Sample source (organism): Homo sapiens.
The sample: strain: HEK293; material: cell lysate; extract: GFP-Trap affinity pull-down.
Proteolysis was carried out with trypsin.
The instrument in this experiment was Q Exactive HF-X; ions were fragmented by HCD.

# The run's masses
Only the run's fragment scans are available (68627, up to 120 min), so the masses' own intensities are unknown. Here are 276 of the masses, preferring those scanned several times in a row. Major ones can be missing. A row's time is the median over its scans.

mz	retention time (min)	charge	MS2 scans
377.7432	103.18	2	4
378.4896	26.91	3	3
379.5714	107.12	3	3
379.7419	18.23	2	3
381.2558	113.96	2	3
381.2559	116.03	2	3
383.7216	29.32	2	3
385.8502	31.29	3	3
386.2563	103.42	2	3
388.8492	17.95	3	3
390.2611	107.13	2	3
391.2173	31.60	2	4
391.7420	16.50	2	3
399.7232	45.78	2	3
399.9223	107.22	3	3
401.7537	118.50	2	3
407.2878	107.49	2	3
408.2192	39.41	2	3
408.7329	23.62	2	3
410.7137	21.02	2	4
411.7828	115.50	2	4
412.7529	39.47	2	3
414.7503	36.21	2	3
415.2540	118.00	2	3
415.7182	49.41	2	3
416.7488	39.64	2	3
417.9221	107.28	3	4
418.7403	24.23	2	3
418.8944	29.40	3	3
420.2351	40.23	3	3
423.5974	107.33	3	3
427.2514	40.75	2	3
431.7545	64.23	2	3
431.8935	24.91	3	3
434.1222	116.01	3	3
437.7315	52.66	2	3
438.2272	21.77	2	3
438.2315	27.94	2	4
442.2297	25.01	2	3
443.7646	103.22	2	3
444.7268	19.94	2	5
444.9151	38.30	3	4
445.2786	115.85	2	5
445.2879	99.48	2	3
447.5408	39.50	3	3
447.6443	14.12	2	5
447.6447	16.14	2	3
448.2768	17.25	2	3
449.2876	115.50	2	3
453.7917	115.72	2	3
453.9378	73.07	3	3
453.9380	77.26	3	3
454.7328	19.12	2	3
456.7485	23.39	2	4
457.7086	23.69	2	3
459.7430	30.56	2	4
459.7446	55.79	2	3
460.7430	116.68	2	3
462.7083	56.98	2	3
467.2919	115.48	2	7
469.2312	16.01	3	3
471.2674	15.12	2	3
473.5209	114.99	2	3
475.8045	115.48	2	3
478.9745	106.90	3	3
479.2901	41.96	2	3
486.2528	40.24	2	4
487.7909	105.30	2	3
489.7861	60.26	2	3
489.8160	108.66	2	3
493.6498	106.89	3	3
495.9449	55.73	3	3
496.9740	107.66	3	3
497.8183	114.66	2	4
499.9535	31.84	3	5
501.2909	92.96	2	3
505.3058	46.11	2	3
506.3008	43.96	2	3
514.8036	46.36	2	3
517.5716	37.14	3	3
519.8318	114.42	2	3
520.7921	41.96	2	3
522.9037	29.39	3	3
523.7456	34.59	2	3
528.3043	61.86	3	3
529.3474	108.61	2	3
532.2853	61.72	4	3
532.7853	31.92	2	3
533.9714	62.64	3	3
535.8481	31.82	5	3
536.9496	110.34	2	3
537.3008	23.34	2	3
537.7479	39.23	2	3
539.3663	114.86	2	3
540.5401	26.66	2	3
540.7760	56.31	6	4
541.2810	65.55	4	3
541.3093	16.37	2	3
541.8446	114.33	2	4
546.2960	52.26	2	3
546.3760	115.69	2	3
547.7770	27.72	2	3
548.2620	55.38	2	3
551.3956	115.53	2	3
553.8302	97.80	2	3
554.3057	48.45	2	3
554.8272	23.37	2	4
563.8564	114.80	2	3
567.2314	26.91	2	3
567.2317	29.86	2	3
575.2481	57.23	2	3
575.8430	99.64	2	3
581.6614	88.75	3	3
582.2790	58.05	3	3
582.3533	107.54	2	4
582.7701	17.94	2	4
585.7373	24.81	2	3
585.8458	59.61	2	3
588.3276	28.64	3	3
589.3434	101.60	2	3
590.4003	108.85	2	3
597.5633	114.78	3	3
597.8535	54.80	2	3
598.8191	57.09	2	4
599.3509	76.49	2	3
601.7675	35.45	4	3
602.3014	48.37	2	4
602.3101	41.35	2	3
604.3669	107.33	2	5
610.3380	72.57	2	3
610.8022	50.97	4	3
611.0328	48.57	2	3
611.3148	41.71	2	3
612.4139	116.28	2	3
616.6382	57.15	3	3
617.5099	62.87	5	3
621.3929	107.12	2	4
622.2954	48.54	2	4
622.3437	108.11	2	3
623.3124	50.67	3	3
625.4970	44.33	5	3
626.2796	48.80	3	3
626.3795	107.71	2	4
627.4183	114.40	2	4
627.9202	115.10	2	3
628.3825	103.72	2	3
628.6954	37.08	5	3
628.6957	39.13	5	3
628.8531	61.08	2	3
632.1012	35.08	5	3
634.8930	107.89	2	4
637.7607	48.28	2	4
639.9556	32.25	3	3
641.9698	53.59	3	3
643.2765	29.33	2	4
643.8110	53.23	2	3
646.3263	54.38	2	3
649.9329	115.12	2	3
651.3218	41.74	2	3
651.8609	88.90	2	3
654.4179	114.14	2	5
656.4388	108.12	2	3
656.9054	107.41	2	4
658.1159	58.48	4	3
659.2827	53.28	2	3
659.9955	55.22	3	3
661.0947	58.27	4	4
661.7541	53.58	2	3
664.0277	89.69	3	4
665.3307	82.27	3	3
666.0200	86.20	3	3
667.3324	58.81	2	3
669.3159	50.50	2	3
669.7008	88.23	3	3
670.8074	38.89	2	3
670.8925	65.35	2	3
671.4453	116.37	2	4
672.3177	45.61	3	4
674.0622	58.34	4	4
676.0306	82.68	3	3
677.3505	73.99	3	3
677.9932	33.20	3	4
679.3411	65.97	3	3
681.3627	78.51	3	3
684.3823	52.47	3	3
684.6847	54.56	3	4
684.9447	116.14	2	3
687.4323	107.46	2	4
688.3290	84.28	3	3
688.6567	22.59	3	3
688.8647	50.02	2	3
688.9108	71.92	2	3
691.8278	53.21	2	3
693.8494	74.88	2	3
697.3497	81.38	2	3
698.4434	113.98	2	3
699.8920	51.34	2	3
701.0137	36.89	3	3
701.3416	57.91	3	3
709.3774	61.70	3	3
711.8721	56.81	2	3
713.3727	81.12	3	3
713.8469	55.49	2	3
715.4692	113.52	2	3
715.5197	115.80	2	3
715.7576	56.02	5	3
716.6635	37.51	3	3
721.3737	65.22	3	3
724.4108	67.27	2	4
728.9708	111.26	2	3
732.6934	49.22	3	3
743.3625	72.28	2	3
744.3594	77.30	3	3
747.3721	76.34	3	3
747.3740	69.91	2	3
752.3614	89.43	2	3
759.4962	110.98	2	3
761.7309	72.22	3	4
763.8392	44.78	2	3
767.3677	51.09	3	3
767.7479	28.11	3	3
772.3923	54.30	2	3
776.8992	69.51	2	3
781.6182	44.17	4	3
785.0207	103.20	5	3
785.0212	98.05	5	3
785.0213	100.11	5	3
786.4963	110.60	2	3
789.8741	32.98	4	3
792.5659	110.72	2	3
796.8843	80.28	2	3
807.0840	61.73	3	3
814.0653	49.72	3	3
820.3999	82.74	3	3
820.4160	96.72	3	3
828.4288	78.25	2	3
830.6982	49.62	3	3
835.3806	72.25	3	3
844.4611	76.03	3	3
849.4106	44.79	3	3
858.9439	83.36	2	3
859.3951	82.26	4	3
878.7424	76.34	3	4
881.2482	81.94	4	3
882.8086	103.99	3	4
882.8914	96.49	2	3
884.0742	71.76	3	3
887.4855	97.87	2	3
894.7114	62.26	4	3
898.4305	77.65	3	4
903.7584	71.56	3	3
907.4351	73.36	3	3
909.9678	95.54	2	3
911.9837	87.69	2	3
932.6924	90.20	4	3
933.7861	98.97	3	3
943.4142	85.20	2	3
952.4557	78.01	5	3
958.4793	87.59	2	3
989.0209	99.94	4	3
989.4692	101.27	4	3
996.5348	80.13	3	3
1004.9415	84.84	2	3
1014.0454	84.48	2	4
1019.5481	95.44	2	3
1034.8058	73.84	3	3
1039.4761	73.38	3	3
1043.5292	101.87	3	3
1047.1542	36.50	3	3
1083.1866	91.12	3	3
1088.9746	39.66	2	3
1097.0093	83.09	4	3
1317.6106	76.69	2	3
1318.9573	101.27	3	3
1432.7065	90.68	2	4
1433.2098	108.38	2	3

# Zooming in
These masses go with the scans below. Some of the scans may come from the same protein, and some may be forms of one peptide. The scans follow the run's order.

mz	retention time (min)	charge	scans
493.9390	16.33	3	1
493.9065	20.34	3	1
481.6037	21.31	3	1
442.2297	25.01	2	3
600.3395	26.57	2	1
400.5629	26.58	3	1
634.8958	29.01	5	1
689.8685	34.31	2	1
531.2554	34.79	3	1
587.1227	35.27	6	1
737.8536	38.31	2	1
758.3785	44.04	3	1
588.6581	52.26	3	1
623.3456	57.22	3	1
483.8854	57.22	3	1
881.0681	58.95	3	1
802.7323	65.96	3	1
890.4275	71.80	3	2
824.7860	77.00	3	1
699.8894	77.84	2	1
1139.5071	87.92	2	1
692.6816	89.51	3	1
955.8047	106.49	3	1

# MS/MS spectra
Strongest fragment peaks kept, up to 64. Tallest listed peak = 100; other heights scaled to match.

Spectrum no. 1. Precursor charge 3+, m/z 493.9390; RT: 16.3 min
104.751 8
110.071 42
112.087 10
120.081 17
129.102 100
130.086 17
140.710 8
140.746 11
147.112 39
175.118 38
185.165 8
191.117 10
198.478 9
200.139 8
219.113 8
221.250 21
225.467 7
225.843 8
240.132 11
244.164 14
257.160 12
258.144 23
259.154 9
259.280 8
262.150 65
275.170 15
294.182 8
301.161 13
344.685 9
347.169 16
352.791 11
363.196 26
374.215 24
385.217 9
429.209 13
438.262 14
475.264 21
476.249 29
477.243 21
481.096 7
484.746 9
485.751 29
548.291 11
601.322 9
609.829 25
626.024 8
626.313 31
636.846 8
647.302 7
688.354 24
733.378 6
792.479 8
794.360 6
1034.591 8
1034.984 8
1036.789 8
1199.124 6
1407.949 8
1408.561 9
Annotated peaks:
175.118,y1 +R
262.150,y2 +S
733.378,y6
548.291,y9 2+ +KPH
385.217,b3 +RLD
257.160,b4 2+ +K
374.215,b6 2+ +PH
438.262,b7 2+ +K
609.829,b10 2+ +DLD
601.322,b10-NH3 2+
110.071,Imm-H
112.087,Imm-R-NH3
Candidate sequences:
- RLDKPHKDLDSR (prob. 0.99)

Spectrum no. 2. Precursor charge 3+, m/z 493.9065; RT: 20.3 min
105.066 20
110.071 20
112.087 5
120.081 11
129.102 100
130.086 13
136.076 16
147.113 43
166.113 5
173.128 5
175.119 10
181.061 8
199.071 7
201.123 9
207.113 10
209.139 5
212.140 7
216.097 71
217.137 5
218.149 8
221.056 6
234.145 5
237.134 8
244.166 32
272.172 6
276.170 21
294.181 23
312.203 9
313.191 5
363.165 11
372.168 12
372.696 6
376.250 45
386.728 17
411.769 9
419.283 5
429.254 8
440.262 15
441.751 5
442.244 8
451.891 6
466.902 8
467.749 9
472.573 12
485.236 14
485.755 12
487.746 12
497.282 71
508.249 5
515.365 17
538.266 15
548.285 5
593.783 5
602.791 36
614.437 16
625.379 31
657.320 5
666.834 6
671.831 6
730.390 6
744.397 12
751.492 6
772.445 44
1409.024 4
Annotated peaks:
175.119,y1 +R
166.113,y2 2+ +R
487.746,y8 2+
538.266,y9 2+ +T
602.791,y10 2+ +E
666.834,y11 2+ +K
593.783,y10-H2O 2+
212.140,b2-CH4SO
472.573,precursor-CH4SO 3+
112.087,Imm-R-NH3
Candidate sequences:
- M[Oxidation]KETPLSNCERR (prob. 0.90)
Likely co-fragmented peptide: YAHVVLRK, charge 2, m/z 493.30; its peaks: y1 147.113, b3 372.168, y4 515.365, y5 614.437, y6 751.492

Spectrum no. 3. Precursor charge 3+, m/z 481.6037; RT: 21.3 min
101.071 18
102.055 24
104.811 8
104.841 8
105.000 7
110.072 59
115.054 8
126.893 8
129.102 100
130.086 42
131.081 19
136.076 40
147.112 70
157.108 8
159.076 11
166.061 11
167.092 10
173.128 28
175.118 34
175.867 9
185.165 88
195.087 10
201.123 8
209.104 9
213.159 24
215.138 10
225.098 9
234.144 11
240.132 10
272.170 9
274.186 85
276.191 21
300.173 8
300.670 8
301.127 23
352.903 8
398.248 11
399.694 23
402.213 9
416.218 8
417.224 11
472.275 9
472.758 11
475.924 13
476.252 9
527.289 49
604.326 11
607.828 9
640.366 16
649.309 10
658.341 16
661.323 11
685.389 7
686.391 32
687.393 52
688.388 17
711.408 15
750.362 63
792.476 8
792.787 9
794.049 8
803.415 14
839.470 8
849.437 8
Annotated peaks:
147.112,y1 +K
604.326,y5
803.415,y7 +AQ
402.213,y7 2+
398.248,b3 +RLQ
527.289,b4 +E
640.366,b5 +I
711.408,b6 +A
839.470,b7 +Q
129.102,y1-H2O
130.086,y1-NH3
475.924,precursor-NH3 3+
101.071,Imm-Q
102.055,Imm-E
Candidate sequences:
- RLQEIAQKEAEK (prob. 0.99)

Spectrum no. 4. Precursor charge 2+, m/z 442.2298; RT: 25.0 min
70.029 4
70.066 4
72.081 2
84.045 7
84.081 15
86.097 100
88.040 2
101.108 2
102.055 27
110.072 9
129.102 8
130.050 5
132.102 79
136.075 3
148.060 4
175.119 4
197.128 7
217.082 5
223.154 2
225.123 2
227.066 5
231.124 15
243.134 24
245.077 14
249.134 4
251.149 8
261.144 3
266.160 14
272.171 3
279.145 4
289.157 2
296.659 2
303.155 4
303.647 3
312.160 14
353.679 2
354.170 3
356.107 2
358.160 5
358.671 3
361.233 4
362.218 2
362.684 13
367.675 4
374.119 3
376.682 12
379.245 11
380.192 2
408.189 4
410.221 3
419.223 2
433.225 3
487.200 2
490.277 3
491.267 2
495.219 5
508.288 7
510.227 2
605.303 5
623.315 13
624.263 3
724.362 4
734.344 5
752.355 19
Annotated peaks:
132.102,y1 +L
261.144,y2 +E
266.160,b2 +KH
379.245,b3 +L
508.288,b4 +E
623.315,b5 +D
312.160,b5 2+
752.355,b6 +E
376.682,b6 2+
243.134,y2-H2O
358.160,y3-H2O
487.200,y4-H2O
249.134,b2-NH3
361.233,b3-H2O
362.218,b3-NH3
490.277,b4-H2O
605.303,b5-H2O
303.155,b5-H2O 2+
303.647,b5-NH3 2+
734.344,b6-H2O
367.675,b6-H2O 2+
101.108,a1
724.362,a6
433.225,precursor-H2O 2+
217.082,int(ED-CO)
223.154,int(HL-CO)
227.066,int(ED-H2O)
245.077,int(ED)
251.149,int(HL)
356.107,int(EDE-H2O)
374.119,int(EDE)
380.192,int(HLE)
495.219,int(HLED)
84.045,Imm-E-H2O
84.081,Imm-K-NH3
86.097,Imm-L/I
88.040,Imm-D
102.055,Imm-E
110.072,Imm-H
Candidate sequences:
- KHLEDEL (prob. 0.99)

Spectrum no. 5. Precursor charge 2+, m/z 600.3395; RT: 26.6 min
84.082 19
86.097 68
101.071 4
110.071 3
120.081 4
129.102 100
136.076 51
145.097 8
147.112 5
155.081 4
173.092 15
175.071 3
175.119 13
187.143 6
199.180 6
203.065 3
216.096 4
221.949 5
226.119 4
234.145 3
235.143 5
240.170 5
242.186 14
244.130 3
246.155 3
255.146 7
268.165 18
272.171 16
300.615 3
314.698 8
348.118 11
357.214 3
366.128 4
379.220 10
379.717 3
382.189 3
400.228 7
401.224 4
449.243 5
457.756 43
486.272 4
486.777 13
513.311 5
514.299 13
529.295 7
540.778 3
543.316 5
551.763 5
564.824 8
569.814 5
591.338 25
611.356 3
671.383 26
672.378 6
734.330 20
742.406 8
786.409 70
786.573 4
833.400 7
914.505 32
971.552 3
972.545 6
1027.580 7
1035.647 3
Annotated peaks:
175.119,y1 +R
272.171,y2 +P
400.228,y3 +Q
513.311,y4 +L
671.383,y6 +AS
786.409,y7 +D
914.505,y8 +K
457.756,y8 2+
1027.580,y9 +I
514.299,y9 2+
564.824,y10 2+ +T
173.092,b2 +AT
529.295,b5 +IKD
255.146,y2-NH3
449.243,y8-NH3 2+
155.081,b2-H2O
268.165,b3-H2O
145.097,a2
591.338,precursor-H2O 2+
226.119,int(QP)
242.186,int(IK)
244.130,int(KD)
357.214,int(IKD)
84.082,Imm-K-NH3
86.097,Imm-L/I
101.071,Imm-Q
Candidate sequences:
- ATIKDASLQPR (prob. 0.99)

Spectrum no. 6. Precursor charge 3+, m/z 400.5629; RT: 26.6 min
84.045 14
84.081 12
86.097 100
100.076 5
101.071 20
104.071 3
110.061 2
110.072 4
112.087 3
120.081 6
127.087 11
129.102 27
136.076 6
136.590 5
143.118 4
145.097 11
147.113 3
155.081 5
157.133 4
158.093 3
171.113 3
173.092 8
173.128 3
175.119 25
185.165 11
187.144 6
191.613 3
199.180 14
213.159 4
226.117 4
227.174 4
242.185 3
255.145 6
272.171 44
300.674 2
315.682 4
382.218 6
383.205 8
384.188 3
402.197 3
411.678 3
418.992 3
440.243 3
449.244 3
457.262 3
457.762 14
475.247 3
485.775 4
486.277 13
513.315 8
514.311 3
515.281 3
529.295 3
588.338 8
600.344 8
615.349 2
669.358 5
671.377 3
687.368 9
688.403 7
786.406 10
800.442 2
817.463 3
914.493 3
Same neutral mass as scan 5, at another charge and at about the same time. Recurring here: that scan's b5, y1, y2, y4, y6, y7, y8 and y8 2+.
Annotated peaks:
175.119,y1 +R
272.171,y2 +P
136.590,y2 2+
513.315,y4 +LQ
671.377,y6 +AS
786.406,y7 +D
914.493,y8 +K
457.762,y8 2+
173.092,b2 +AT
529.295,b5 +IKD
600.344,b6 +A
300.674,b6 2+
687.368,b7 +S
800.442,b8 +L
158.093,y1-NH3
255.145,y2-NH3
382.218,y3-H2O
383.205,y3-NH3
449.244,y8-NH3 2+
155.081,b2-H2O
669.358,b7-H2O
145.097,a2
226.117,int(QP)
242.185,int(IK)
402.197,int(KDAS)
84.045,Imm-Q-NH3
84.081,Imm-K-NH3
86.097,Imm-L/I
101.071,Imm-Q
112.087,Imm-R-NH3
Candidate sequences:
- ATIKDASLQPR (prob. 0.99)

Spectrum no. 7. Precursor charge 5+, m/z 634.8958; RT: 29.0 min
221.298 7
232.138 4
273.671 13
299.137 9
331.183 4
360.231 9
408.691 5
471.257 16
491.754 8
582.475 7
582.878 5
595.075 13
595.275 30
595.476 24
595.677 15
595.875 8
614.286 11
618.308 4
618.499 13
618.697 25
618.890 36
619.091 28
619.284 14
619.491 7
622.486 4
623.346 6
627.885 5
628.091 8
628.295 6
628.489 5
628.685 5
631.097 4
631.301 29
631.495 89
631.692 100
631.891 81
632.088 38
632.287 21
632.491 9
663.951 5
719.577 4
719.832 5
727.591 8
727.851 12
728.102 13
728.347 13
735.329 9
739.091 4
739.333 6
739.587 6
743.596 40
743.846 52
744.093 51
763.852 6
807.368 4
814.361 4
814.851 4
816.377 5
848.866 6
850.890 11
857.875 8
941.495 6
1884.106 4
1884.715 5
Annotated peaks: no assignments
Candidate sequences: no peptide assigned

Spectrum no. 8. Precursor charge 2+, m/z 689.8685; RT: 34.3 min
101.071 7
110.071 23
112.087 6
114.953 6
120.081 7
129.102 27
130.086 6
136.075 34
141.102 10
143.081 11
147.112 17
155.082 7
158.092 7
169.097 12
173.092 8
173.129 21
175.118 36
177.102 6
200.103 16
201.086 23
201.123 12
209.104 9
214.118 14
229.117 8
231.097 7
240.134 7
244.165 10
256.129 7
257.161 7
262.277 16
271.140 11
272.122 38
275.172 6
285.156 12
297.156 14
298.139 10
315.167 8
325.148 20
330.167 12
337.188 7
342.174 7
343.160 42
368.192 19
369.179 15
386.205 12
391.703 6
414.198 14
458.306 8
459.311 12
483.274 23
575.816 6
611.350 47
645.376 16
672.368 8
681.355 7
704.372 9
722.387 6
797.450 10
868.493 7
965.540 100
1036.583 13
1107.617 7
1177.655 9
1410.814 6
Annotated peaks:
147.112,y1 +K
244.165,y2 +P
611.350,y6
797.450,y8 +SV
868.493,y9 +A
965.540,y10 +P
483.274,y10 2+
1036.583,y11 +A
1107.617,y12 +A
201.086,b2 +AQ[Deamidated]
272.122,b3 +A
343.160,b4 +A
414.198,b5 +A
129.102,y1-H2O
130.086,y1-NH3
325.148,b4-H2O
173.092,a2
315.167,a4
386.205,a5
681.355,precursor-NH3 2+
141.102,int(AP-CO)
143.081,int(AA)
169.097,int(AP)
200.103,int(AQ)
214.118,int(AAA)
240.134,int(AAP)
256.129,int(PAS)
271.140,int(AQA)
297.156,int(PAQ)
368.192,int(PAQA)
101.071,Imm-Q
Candidate sequences:
- AQ[Deamidated]AAAPASVPAQAPK (prob. 0.98)

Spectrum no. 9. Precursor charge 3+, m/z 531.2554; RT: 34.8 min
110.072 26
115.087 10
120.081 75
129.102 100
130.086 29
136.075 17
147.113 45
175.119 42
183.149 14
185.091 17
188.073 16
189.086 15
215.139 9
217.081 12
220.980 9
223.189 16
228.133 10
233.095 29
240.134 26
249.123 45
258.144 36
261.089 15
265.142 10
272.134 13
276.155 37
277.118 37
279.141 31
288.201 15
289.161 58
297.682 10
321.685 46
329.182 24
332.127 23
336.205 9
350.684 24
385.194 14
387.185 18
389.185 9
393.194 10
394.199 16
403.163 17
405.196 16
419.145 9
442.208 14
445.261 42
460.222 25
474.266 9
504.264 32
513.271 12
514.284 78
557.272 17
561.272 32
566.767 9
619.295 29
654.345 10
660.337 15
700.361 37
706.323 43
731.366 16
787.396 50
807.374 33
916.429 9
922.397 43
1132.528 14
Annotated peaks:
147.113,y1 +K
276.155,y2 +E
405.196,y3 +E
504.264,y4 +V
619.295,y5 +D
706.323,y6 +S
807.374,y7 +T
922.397,y8 +D
1132.528,y10 +PI
566.767,y10 2+
261.089,b2 +ME
389.185,b3 +K
460.222,b4 +A
557.272,b5 +P
279.141,b5 2+
393.194,b7 2+ +ID
129.102,y1-H2O
130.086,y1-NH3
258.144,y2-H2O
387.185,y3-H2O
442.208,b4-H2O
233.095,a2
329.182,int(EKA)
Candidate sequences:
- MEKAPIDTSDVEEK (prob. 0.99)

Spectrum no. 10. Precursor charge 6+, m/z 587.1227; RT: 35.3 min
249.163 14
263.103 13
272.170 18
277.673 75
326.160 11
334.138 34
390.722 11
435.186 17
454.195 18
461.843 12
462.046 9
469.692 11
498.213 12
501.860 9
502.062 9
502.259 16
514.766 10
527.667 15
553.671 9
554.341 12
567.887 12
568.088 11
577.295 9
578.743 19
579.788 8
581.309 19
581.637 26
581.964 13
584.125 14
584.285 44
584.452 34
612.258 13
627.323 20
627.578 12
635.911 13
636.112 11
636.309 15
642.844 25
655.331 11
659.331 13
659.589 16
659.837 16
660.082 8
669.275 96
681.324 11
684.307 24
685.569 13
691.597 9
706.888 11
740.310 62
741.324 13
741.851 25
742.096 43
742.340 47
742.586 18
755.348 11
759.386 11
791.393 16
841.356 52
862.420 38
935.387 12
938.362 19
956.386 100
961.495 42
Annotated peaks:
272.170,y2 +PR
249.163,y4 2+ +PK
554.341,y5 +G
277.673,y5 2+
390.722,y7 2+ +PE
684.307,b5
755.348,b6 +A
326.160,b2-NH3
498.213,b8-H2O 2+
584.125,precursor-H2O 6+
584.285,precursor-NH3 6+
584.452,precursor-NH3 6+ 13C
Candidate sequences:
- WRPEDAEEAEHRGAERRPESFTTPEGPKPR (prob. 0.60)
Likely co-fragmented peptide: AFDTAGNGYCR, charge 2, m/z 587.75; its peaks: b3 334.138, b4 435.186, y5 612.258, y6 669.275, y7 740.310, y8 841.356, y9 956.386

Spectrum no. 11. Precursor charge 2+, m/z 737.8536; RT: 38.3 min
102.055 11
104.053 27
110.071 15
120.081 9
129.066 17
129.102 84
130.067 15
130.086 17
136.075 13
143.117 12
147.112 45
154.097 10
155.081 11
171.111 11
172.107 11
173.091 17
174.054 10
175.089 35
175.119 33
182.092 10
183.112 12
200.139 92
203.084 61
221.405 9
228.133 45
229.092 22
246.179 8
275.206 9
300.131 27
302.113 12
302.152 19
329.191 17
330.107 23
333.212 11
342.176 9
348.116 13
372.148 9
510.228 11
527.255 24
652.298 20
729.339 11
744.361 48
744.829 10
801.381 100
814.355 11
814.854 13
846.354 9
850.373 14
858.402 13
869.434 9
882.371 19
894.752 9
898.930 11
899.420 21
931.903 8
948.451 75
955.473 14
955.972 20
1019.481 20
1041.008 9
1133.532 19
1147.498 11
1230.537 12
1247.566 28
Annotated peaks:
175.119,y1 +R
744.361,y7
801.381,y8 +G
948.451,y9 +F
1019.481,y10 +A
1133.532,y11 +N
1247.566,y12 +N
228.133,b2 +NI
342.176,b3 +N
527.255,b5 +NA
1230.537,y12-NH3
510.228,b5-NH3
200.139,a2
729.339,precursor-NH3 2+
300.131,int(NNA)
302.152,int(FGP)
102.055,Imm-E
120.081,Imm-F
Candidate sequences:
- NINNAFGPGTANER (prob. 0.99)

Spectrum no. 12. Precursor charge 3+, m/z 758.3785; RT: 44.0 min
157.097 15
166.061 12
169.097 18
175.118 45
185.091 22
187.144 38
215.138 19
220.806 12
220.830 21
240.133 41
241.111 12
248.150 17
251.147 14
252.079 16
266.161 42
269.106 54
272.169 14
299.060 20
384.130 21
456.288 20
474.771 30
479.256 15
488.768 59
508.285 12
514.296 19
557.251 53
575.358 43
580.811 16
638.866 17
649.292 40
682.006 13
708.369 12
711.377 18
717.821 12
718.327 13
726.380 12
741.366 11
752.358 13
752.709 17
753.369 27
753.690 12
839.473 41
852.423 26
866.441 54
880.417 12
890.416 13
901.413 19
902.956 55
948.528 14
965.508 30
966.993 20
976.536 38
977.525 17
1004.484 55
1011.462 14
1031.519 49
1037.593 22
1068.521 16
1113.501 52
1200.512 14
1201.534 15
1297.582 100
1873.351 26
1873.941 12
Annotated peaks:
175.118,y1 +R
514.296,y4 +PIE
901.413,y7 +EEE
1113.501,y9 +PD
557.251,y9 2+
1200.512,y10 +S
1297.582,y11 +P
649.292,y11 2+
717.821,y12 2+ +H
1004.484,y17 2+
1068.521,y18 2+ +K
266.161,b2 +HK
508.285,b4 +EL
726.380,b6 +FA
839.473,b7 +L
976.536,b8 +H
488.768,b8 2+
580.811,b10 2+ +PS
880.417,b15 2+
248.150,b2-H2O
708.369,b6-H2O
752.358,precursor-H2O 3+
752.709,precursor-NH3 3+
157.097,int(PS-CO)
185.091,int(PS)
251.147,int(LH)
718.327,y12 2+ 13C
Candidate sequences:
- HKELFALHPSPDEEEPIER (prob. 0.99)
Likely co-fragmented peptide: MHDLNTDQENLVGTHDAPIR, charge 3, m/z 759.36; its peaks: b2 269.106, b3 384.130, y4 456.288, y8 866.441, y9 965.508

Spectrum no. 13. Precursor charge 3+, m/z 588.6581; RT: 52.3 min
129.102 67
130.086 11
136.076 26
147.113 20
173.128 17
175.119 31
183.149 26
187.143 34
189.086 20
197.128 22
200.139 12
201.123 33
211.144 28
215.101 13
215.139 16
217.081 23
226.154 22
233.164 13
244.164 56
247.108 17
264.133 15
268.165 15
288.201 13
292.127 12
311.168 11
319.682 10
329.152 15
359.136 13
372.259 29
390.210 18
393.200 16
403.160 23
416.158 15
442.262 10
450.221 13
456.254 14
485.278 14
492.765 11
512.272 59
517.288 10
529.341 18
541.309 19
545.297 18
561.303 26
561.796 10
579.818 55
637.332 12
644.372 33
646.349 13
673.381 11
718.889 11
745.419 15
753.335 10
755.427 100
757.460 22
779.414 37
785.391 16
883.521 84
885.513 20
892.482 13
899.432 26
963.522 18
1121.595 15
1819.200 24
Annotated peaks:
175.119,y1 +R
288.201,y2 +L
545.297,y4 +QE
779.414,y6 +PH
390.210,y6 2+
892.482,y7 +L
718.889,y12 2+
517.288,y13 3+ +I
215.101,b2 +VD
Candidate sequences:
- VDISTKDLLPHQELR (prob. 0.90)

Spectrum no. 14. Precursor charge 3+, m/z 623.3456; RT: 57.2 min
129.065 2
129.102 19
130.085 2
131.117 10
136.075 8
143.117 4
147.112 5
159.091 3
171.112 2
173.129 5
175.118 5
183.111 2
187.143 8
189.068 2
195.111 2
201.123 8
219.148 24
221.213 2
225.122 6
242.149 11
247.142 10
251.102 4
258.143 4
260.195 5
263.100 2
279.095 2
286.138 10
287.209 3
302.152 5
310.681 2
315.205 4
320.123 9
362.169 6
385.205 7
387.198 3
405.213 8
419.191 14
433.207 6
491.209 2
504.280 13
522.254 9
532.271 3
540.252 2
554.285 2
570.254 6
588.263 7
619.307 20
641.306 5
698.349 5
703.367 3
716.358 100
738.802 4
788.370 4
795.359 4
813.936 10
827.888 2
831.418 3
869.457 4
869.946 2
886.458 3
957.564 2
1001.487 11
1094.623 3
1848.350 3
Annotated peaks:
260.195,y2 +KL
187.143,y3 2+ +L
315.205,y5 2+ +QQ
957.564,y8 +SLQ
1094.623,y9 +H
813.936,y15 2+
242.149,b2 +LQ
869.457,y16-NH3 2+
225.122,b2-NH3
Candidate sequences:
- LQSSASSIHSLQQQLKL (prob. 0.90)
Likely co-fragmented peptide: VFDGIPPPYDK, charge 2, m/z 624.32; its peaks: y1 147.112, b2 247.142, b3 362.169, b4 419.191, y4 522.254, b5 532.271, y5 619.307, y6 716.358, y8 886.458, y9 1001.487

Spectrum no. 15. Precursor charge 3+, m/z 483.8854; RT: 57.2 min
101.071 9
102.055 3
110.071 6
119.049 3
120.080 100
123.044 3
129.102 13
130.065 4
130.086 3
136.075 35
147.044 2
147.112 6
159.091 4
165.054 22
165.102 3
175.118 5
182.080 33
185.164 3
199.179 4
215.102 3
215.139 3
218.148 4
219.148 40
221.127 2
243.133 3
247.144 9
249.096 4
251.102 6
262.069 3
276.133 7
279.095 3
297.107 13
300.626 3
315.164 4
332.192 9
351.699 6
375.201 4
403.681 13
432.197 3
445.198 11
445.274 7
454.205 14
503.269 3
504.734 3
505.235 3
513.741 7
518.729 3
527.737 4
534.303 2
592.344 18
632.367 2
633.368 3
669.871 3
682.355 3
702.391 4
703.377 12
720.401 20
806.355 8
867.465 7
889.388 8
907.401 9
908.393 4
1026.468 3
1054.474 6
Annotated peaks:
182.080,y1 +Y
297.107,y2 +D
806.355,b6
403.681,b6 2+
907.401,b7 +T
454.205,b7 2+
1054.474,b8 +F
527.737,b8 2+
279.095,y2-H2O
889.388,b7-H2O
445.198,b7-H2O 2+
518.729,b8-H2O 2+
1026.468,a8
215.102,int(VD)
219.148,int(FV-CO)
247.144,int(FV)
251.102,int(SY)
110.071,Imm-H
120.080,Imm-F
136.075,Imm-Y
Candidate sequences:
- HRFSYDTFVDY (prob. 0.99)

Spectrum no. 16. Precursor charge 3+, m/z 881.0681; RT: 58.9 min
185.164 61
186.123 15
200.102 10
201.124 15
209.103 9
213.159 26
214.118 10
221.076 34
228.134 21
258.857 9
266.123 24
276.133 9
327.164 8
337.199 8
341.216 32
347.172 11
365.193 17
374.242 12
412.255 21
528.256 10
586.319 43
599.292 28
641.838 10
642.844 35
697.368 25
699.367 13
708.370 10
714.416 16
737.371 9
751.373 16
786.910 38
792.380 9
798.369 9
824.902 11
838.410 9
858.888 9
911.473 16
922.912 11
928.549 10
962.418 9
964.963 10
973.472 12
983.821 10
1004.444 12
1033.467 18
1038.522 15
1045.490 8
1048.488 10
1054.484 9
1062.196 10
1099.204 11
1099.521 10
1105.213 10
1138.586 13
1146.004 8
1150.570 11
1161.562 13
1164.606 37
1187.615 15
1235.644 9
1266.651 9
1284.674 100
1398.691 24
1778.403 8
Annotated peaks:
221.076,y2 +SD
1054.484,y9
962.418,b8
1033.467,b9 +A
858.888,b16 2+
922.912,b17 2+ +Q
1004.444,b18 2+ +Y
1146.004,b21-NH3 2+
Candidate sequences:
- HKDTYSTEAPLGEGTEQYVNSISD (prob. 0.90)

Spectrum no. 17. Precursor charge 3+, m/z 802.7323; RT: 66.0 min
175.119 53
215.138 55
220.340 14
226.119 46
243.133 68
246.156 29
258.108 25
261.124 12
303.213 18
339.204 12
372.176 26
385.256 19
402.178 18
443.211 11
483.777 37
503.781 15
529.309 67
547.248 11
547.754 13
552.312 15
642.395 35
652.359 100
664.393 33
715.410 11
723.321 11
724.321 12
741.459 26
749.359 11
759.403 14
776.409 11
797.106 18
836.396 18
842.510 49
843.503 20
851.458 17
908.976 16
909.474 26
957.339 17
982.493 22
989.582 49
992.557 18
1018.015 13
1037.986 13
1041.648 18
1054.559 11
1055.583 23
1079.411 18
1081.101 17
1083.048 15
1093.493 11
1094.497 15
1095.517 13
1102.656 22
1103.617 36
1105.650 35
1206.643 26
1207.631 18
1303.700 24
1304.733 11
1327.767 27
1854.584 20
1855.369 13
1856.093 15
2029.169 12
Annotated peaks:
175.119,y1 +R
303.213,y2 +K
529.309,y4 +PE
642.395,y5 +L
741.459,y6 +V
842.510,y7 +T
989.582,y8 +F
1102.656,y9 +L
1327.767,y11 +PQ
664.393,y11 2+
851.458,y15 2+
908.976,y16 2+ +D
982.493,y17 2+ +M[Oxidation]
1018.015,y18 2+ +A
243.133,b2 +IE
372.176,b3 +E
443.211,b4 +A
1079.411,b10
215.138,a2
226.119,int(PQ)
339.204,int(PQL)
909.474,y16 2+ 13C
Candidate sequences:
- IEEAM[Oxidation]DGSETPQLFTVLPEKR (prob. 0.99)

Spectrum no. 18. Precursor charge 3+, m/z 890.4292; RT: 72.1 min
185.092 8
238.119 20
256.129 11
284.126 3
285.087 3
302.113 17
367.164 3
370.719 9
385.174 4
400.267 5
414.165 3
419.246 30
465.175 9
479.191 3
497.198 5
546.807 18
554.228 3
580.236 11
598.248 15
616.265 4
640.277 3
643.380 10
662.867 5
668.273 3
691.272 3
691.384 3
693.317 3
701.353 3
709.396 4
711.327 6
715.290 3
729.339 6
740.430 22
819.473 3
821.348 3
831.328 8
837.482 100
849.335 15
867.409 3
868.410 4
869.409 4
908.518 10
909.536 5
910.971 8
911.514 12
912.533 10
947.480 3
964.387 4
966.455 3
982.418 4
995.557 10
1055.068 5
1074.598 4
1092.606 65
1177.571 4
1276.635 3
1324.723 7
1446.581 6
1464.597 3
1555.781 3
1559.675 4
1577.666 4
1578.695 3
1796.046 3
Annotated peaks:
643.380,y7
740.430,y8 +P
370.719,y8 2+
837.482,y9 +P
419.246,y9 2+
908.518,y10 +A
995.557,y11 +S
1092.606,y12 +P
546.807,y12 2+
910.971,y20 2+
302.113,b2 +WD
465.175,b3 +Y
691.272,b5 +PE
849.335,b7 +GT
1464.597,b14
1577.666,b15 +L
819.473,y9-H2O
1074.598,y12-H2O
831.328,b7-H2O
1446.581,b14-H2O
1559.675,b15-H2O
821.348,a7
185.092,int(PS)
238.119,int(GTP-H2O)
256.129,int(GTP)
284.126,int(PEG)
385.174,int(PEGT)
414.165,int(PN[Deamidated]GGS)
Candidate sequences:
- WDYPEGTPN[Deamidated]GGSTTLPSAPPPASAGLK (prob. 0.80)

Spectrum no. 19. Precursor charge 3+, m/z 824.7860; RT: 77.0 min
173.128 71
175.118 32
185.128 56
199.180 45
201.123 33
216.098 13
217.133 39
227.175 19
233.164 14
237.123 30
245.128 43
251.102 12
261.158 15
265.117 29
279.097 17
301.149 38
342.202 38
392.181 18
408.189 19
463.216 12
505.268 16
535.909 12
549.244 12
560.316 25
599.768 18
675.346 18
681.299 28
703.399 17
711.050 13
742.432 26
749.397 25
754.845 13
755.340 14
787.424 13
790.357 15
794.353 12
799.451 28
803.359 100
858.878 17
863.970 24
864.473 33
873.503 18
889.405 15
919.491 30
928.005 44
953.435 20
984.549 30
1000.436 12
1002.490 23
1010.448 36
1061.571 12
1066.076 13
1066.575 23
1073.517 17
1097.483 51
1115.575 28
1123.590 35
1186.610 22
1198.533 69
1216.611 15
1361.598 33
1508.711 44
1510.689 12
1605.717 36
Annotated peaks:
175.118,y1 +R
742.432,y13 2+
799.451,y14 2+ +N
863.970,y15 2+ +E
928.005,y16 2+ +Q
984.549,y17 2+ +L
1066.076,y18 2+ +Y
711.050,y18 3+
1123.590,y19 2+ +D
749.397,y19 3+
227.175,b2 +LL
342.202,b3 +D
505.268,b4 +Y
919.491,y16-NH3 2+
199.180,a2
392.181,int(LDY)
864.473,y15 2+ 13C
1066.575,y18 2+ 13C
Candidate sequences:
- LLDYLQENPKGLDTLVESIRR (prob. 0.90)

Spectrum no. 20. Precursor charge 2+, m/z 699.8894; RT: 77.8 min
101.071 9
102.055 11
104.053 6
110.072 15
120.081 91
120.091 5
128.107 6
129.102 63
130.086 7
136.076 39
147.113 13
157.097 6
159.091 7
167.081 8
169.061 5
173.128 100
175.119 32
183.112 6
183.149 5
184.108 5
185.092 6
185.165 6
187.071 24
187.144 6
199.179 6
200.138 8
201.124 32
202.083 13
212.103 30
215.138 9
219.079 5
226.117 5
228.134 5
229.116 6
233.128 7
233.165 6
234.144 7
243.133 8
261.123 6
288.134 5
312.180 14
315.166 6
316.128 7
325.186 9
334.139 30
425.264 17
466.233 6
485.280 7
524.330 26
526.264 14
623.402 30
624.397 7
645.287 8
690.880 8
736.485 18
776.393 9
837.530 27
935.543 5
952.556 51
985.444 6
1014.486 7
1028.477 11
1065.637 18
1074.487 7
Annotated peaks:
175.119,y1 +R
312.180,y2 +H
425.264,y3 +L
524.330,y4 +V
623.402,y5 +V
736.485,y6 +L
837.530,y7 +T
952.556,y8 +D
1065.637,y9 +L
187.071,b2 +EG
334.139,b3 +F
776.393,b7
935.543,y8-NH3
169.061,b2-H2O
316.128,b3-H2O
645.287,b6-H2O
102.055,a1
690.880,precursor-H2O 2+
187.144,int(TL-CO)
201.124,int(LD-CO)
215.138,int(TL)
229.116,int(LD)
110.072,Imm-H
120.081,Imm-F
Candidate sequences:
- EGFLDTLVVLHR (prob. 0.99)

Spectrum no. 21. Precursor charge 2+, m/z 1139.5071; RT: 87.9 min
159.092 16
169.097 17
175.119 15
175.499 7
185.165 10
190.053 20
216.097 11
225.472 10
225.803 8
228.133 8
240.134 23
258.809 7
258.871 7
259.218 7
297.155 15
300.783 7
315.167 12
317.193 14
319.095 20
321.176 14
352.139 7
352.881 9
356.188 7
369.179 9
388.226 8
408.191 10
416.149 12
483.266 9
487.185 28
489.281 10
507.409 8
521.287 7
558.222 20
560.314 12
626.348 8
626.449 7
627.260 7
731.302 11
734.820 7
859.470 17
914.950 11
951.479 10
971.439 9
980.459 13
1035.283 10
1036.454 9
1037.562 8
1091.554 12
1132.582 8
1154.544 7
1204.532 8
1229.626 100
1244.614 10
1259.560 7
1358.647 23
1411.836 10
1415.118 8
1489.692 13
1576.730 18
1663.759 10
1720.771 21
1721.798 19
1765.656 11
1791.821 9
Annotated peaks:
175.119,y1 +R
317.193,y3 +AA
388.226,y4 +A
489.281,y5 +T
560.314,y6 +A
859.470,y8 +WL
1132.582,y11 +SAD
1229.626,y12 +P
1358.647,y13 +E
1489.692,y14 +M
1576.730,y15 +S
1663.759,y16 +S
1720.771,y17 +G
1791.821,y18 +A
980.459,y20 2+ +PA
190.053,b1 +[Acetyl]-M[Oxidation]
319.095,b2 +E
416.149,b3 +P
487.185,b4 +A
558.222,b5 +A
1036.454,y21-NH3 2+
169.097,int(PA)
216.097,int(AGS)
240.134,int(PAA)
297.155,int(PAAG)
315.167,int(ATAA)
369.179,int(EPAA)
159.092,Imm-W
Candidate sequences:
- [Acetyl]-M[Oxidation]EPAAGSSMEPSADWLATAAAR (prob. 0.99)

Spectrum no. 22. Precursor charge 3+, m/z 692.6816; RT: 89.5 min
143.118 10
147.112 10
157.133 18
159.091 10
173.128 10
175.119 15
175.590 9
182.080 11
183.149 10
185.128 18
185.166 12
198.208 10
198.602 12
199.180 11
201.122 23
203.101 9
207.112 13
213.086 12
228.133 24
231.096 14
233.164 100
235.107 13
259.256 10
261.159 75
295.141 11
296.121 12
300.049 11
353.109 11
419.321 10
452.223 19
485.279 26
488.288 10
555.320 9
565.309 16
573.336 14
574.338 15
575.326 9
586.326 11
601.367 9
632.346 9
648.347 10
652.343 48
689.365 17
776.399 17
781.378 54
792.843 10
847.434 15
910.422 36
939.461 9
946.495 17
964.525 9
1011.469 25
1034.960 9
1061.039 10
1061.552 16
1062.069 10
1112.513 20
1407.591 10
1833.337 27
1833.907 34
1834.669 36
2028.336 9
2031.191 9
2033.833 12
Annotated peaks:
182.080,y1 +Y
296.121,y2 +N
452.223,y3 +R
565.309,y4 +L
652.343,y5 +S
781.378,y6 +E
910.422,y7 +E
1011.469,y8 +T
1112.513,y9 +T
261.159,b2 +LF
488.288,b5 +IGG
601.367,b6 +L
964.525,b9 +SFE
946.495,b9-H2O
939.461,b17-NH3 2+
233.164,a2
173.128,int(LS-CO)
201.122,int(LS)
203.101,int(TT)
207.112,int(SF-CO)
213.086,int(ET-H2O)
228.133,int(IGG)
231.096,int(ET)
235.107,int(SF)
Candidate sequences:
- LFIGGLSFETTEESLRNY (prob. 0.99)

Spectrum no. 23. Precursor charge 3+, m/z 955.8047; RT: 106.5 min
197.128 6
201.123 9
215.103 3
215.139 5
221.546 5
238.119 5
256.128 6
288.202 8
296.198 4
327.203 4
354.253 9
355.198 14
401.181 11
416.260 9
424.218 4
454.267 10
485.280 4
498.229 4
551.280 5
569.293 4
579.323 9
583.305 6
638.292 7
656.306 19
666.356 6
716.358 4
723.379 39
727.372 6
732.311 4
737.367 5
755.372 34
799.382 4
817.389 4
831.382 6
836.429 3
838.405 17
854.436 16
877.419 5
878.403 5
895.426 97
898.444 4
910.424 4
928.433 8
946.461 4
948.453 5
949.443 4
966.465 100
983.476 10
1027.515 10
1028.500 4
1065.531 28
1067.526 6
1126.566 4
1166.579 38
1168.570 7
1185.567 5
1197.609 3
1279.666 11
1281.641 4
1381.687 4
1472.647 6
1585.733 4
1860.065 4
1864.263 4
Annotated peaks:
1166.579,y9
1279.666,y10 +L
256.128,b3 +APS
1472.647,b14
1585.733,b15 +L
238.119,b3-H2O
Candidate sequences:
- APSILCSVPWDACELLATAM[Oxidation]WWKTR with an M+1 precursor (prob. 0.35)

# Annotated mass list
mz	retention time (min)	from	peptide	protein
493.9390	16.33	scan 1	RLDKPHKDLDSR	ZMYM4
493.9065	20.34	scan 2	M[Oxidation]KETPLSNCERR	EXOSC9
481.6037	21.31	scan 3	RLQEIAQKEAEK	POP1
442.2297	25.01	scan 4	KHLEDEL	TXNDC12
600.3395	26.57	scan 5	ATIKDASLQPR	RNF114
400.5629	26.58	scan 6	ATIKDASLQPR	RNF114
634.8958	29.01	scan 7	unassigned	-
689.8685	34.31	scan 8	AQ[Deamidated]AAAPASVPAQAPK	RPL29
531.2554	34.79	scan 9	MEKAPIDTSDVEEK	EXOSC9
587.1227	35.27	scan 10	WRPEDAEEAEHRGAERRPESFTTPEGPKPR (uncertain)	SLBP, if the peptide is right
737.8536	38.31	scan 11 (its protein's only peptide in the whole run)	NINNAFGPGTANER	SETMAR (rests on one peptide)
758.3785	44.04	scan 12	HKELFALHPSPDEEEPIER	DOCK7
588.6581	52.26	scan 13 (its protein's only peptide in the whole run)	VDISTKDLLPHQELR	TRIP4 (rests on one peptide)
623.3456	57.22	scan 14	LQSSASSIHSLQQQLKL	UEVLD
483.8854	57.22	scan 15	HRFSYDTFVDY	RNF114
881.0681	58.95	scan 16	HKDTYSTEAPLGEGTEQYVNSISD	SENP6
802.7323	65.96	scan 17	IEEAM[Oxidation]DGSETPQLFTVLPEKR	SF3B2
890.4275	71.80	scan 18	WDYPEGTPN[Deamidated]GGSTTLPSAPPPASAGLK (uncertain)	NBDY, if the peptide is right
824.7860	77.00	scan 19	LLDYLQENPKGLDTLVESIRR	BCL10
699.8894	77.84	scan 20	EGFLDTLVVLHR	CDKN2A (or a close relative)
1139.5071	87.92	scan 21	[Acetyl]-M[Oxidation]EPAAGSSMEPSADWLATAAAR	CDKN2A
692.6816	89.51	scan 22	LFIGGLSFETTEESLRNY	HNRNPA2B1
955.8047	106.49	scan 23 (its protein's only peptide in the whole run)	APSILCSVPWDACELLATAM[Oxidation]WWKTR with an M+1 precursor (only a guess)	SHANK2-AS3, if the peptide is right (rests on one peptide)

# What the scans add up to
- Scans 2 and 9: 2 peptides of Exosome complex component RRP45 (EXOSC9, Q06265). These scans cover residues 1-12 and 298-311 of its 439 residues.
- Scans 5, 6 and 15: 2 peptides of E3 ubiquitin-protein ligase RNF114 (RNF114, Q9Y508). These scans cover residues 123-133 and 199-209 of its 228 residues.
- Scans 20 and 21: 2 peptides of Cyclin-dependent kinase inhibitor 2A (CDKN2A, P42771). These scans cover residues 1-22 and 88-99 of its 156 residues. 1 of the peptides could also come from a close relative.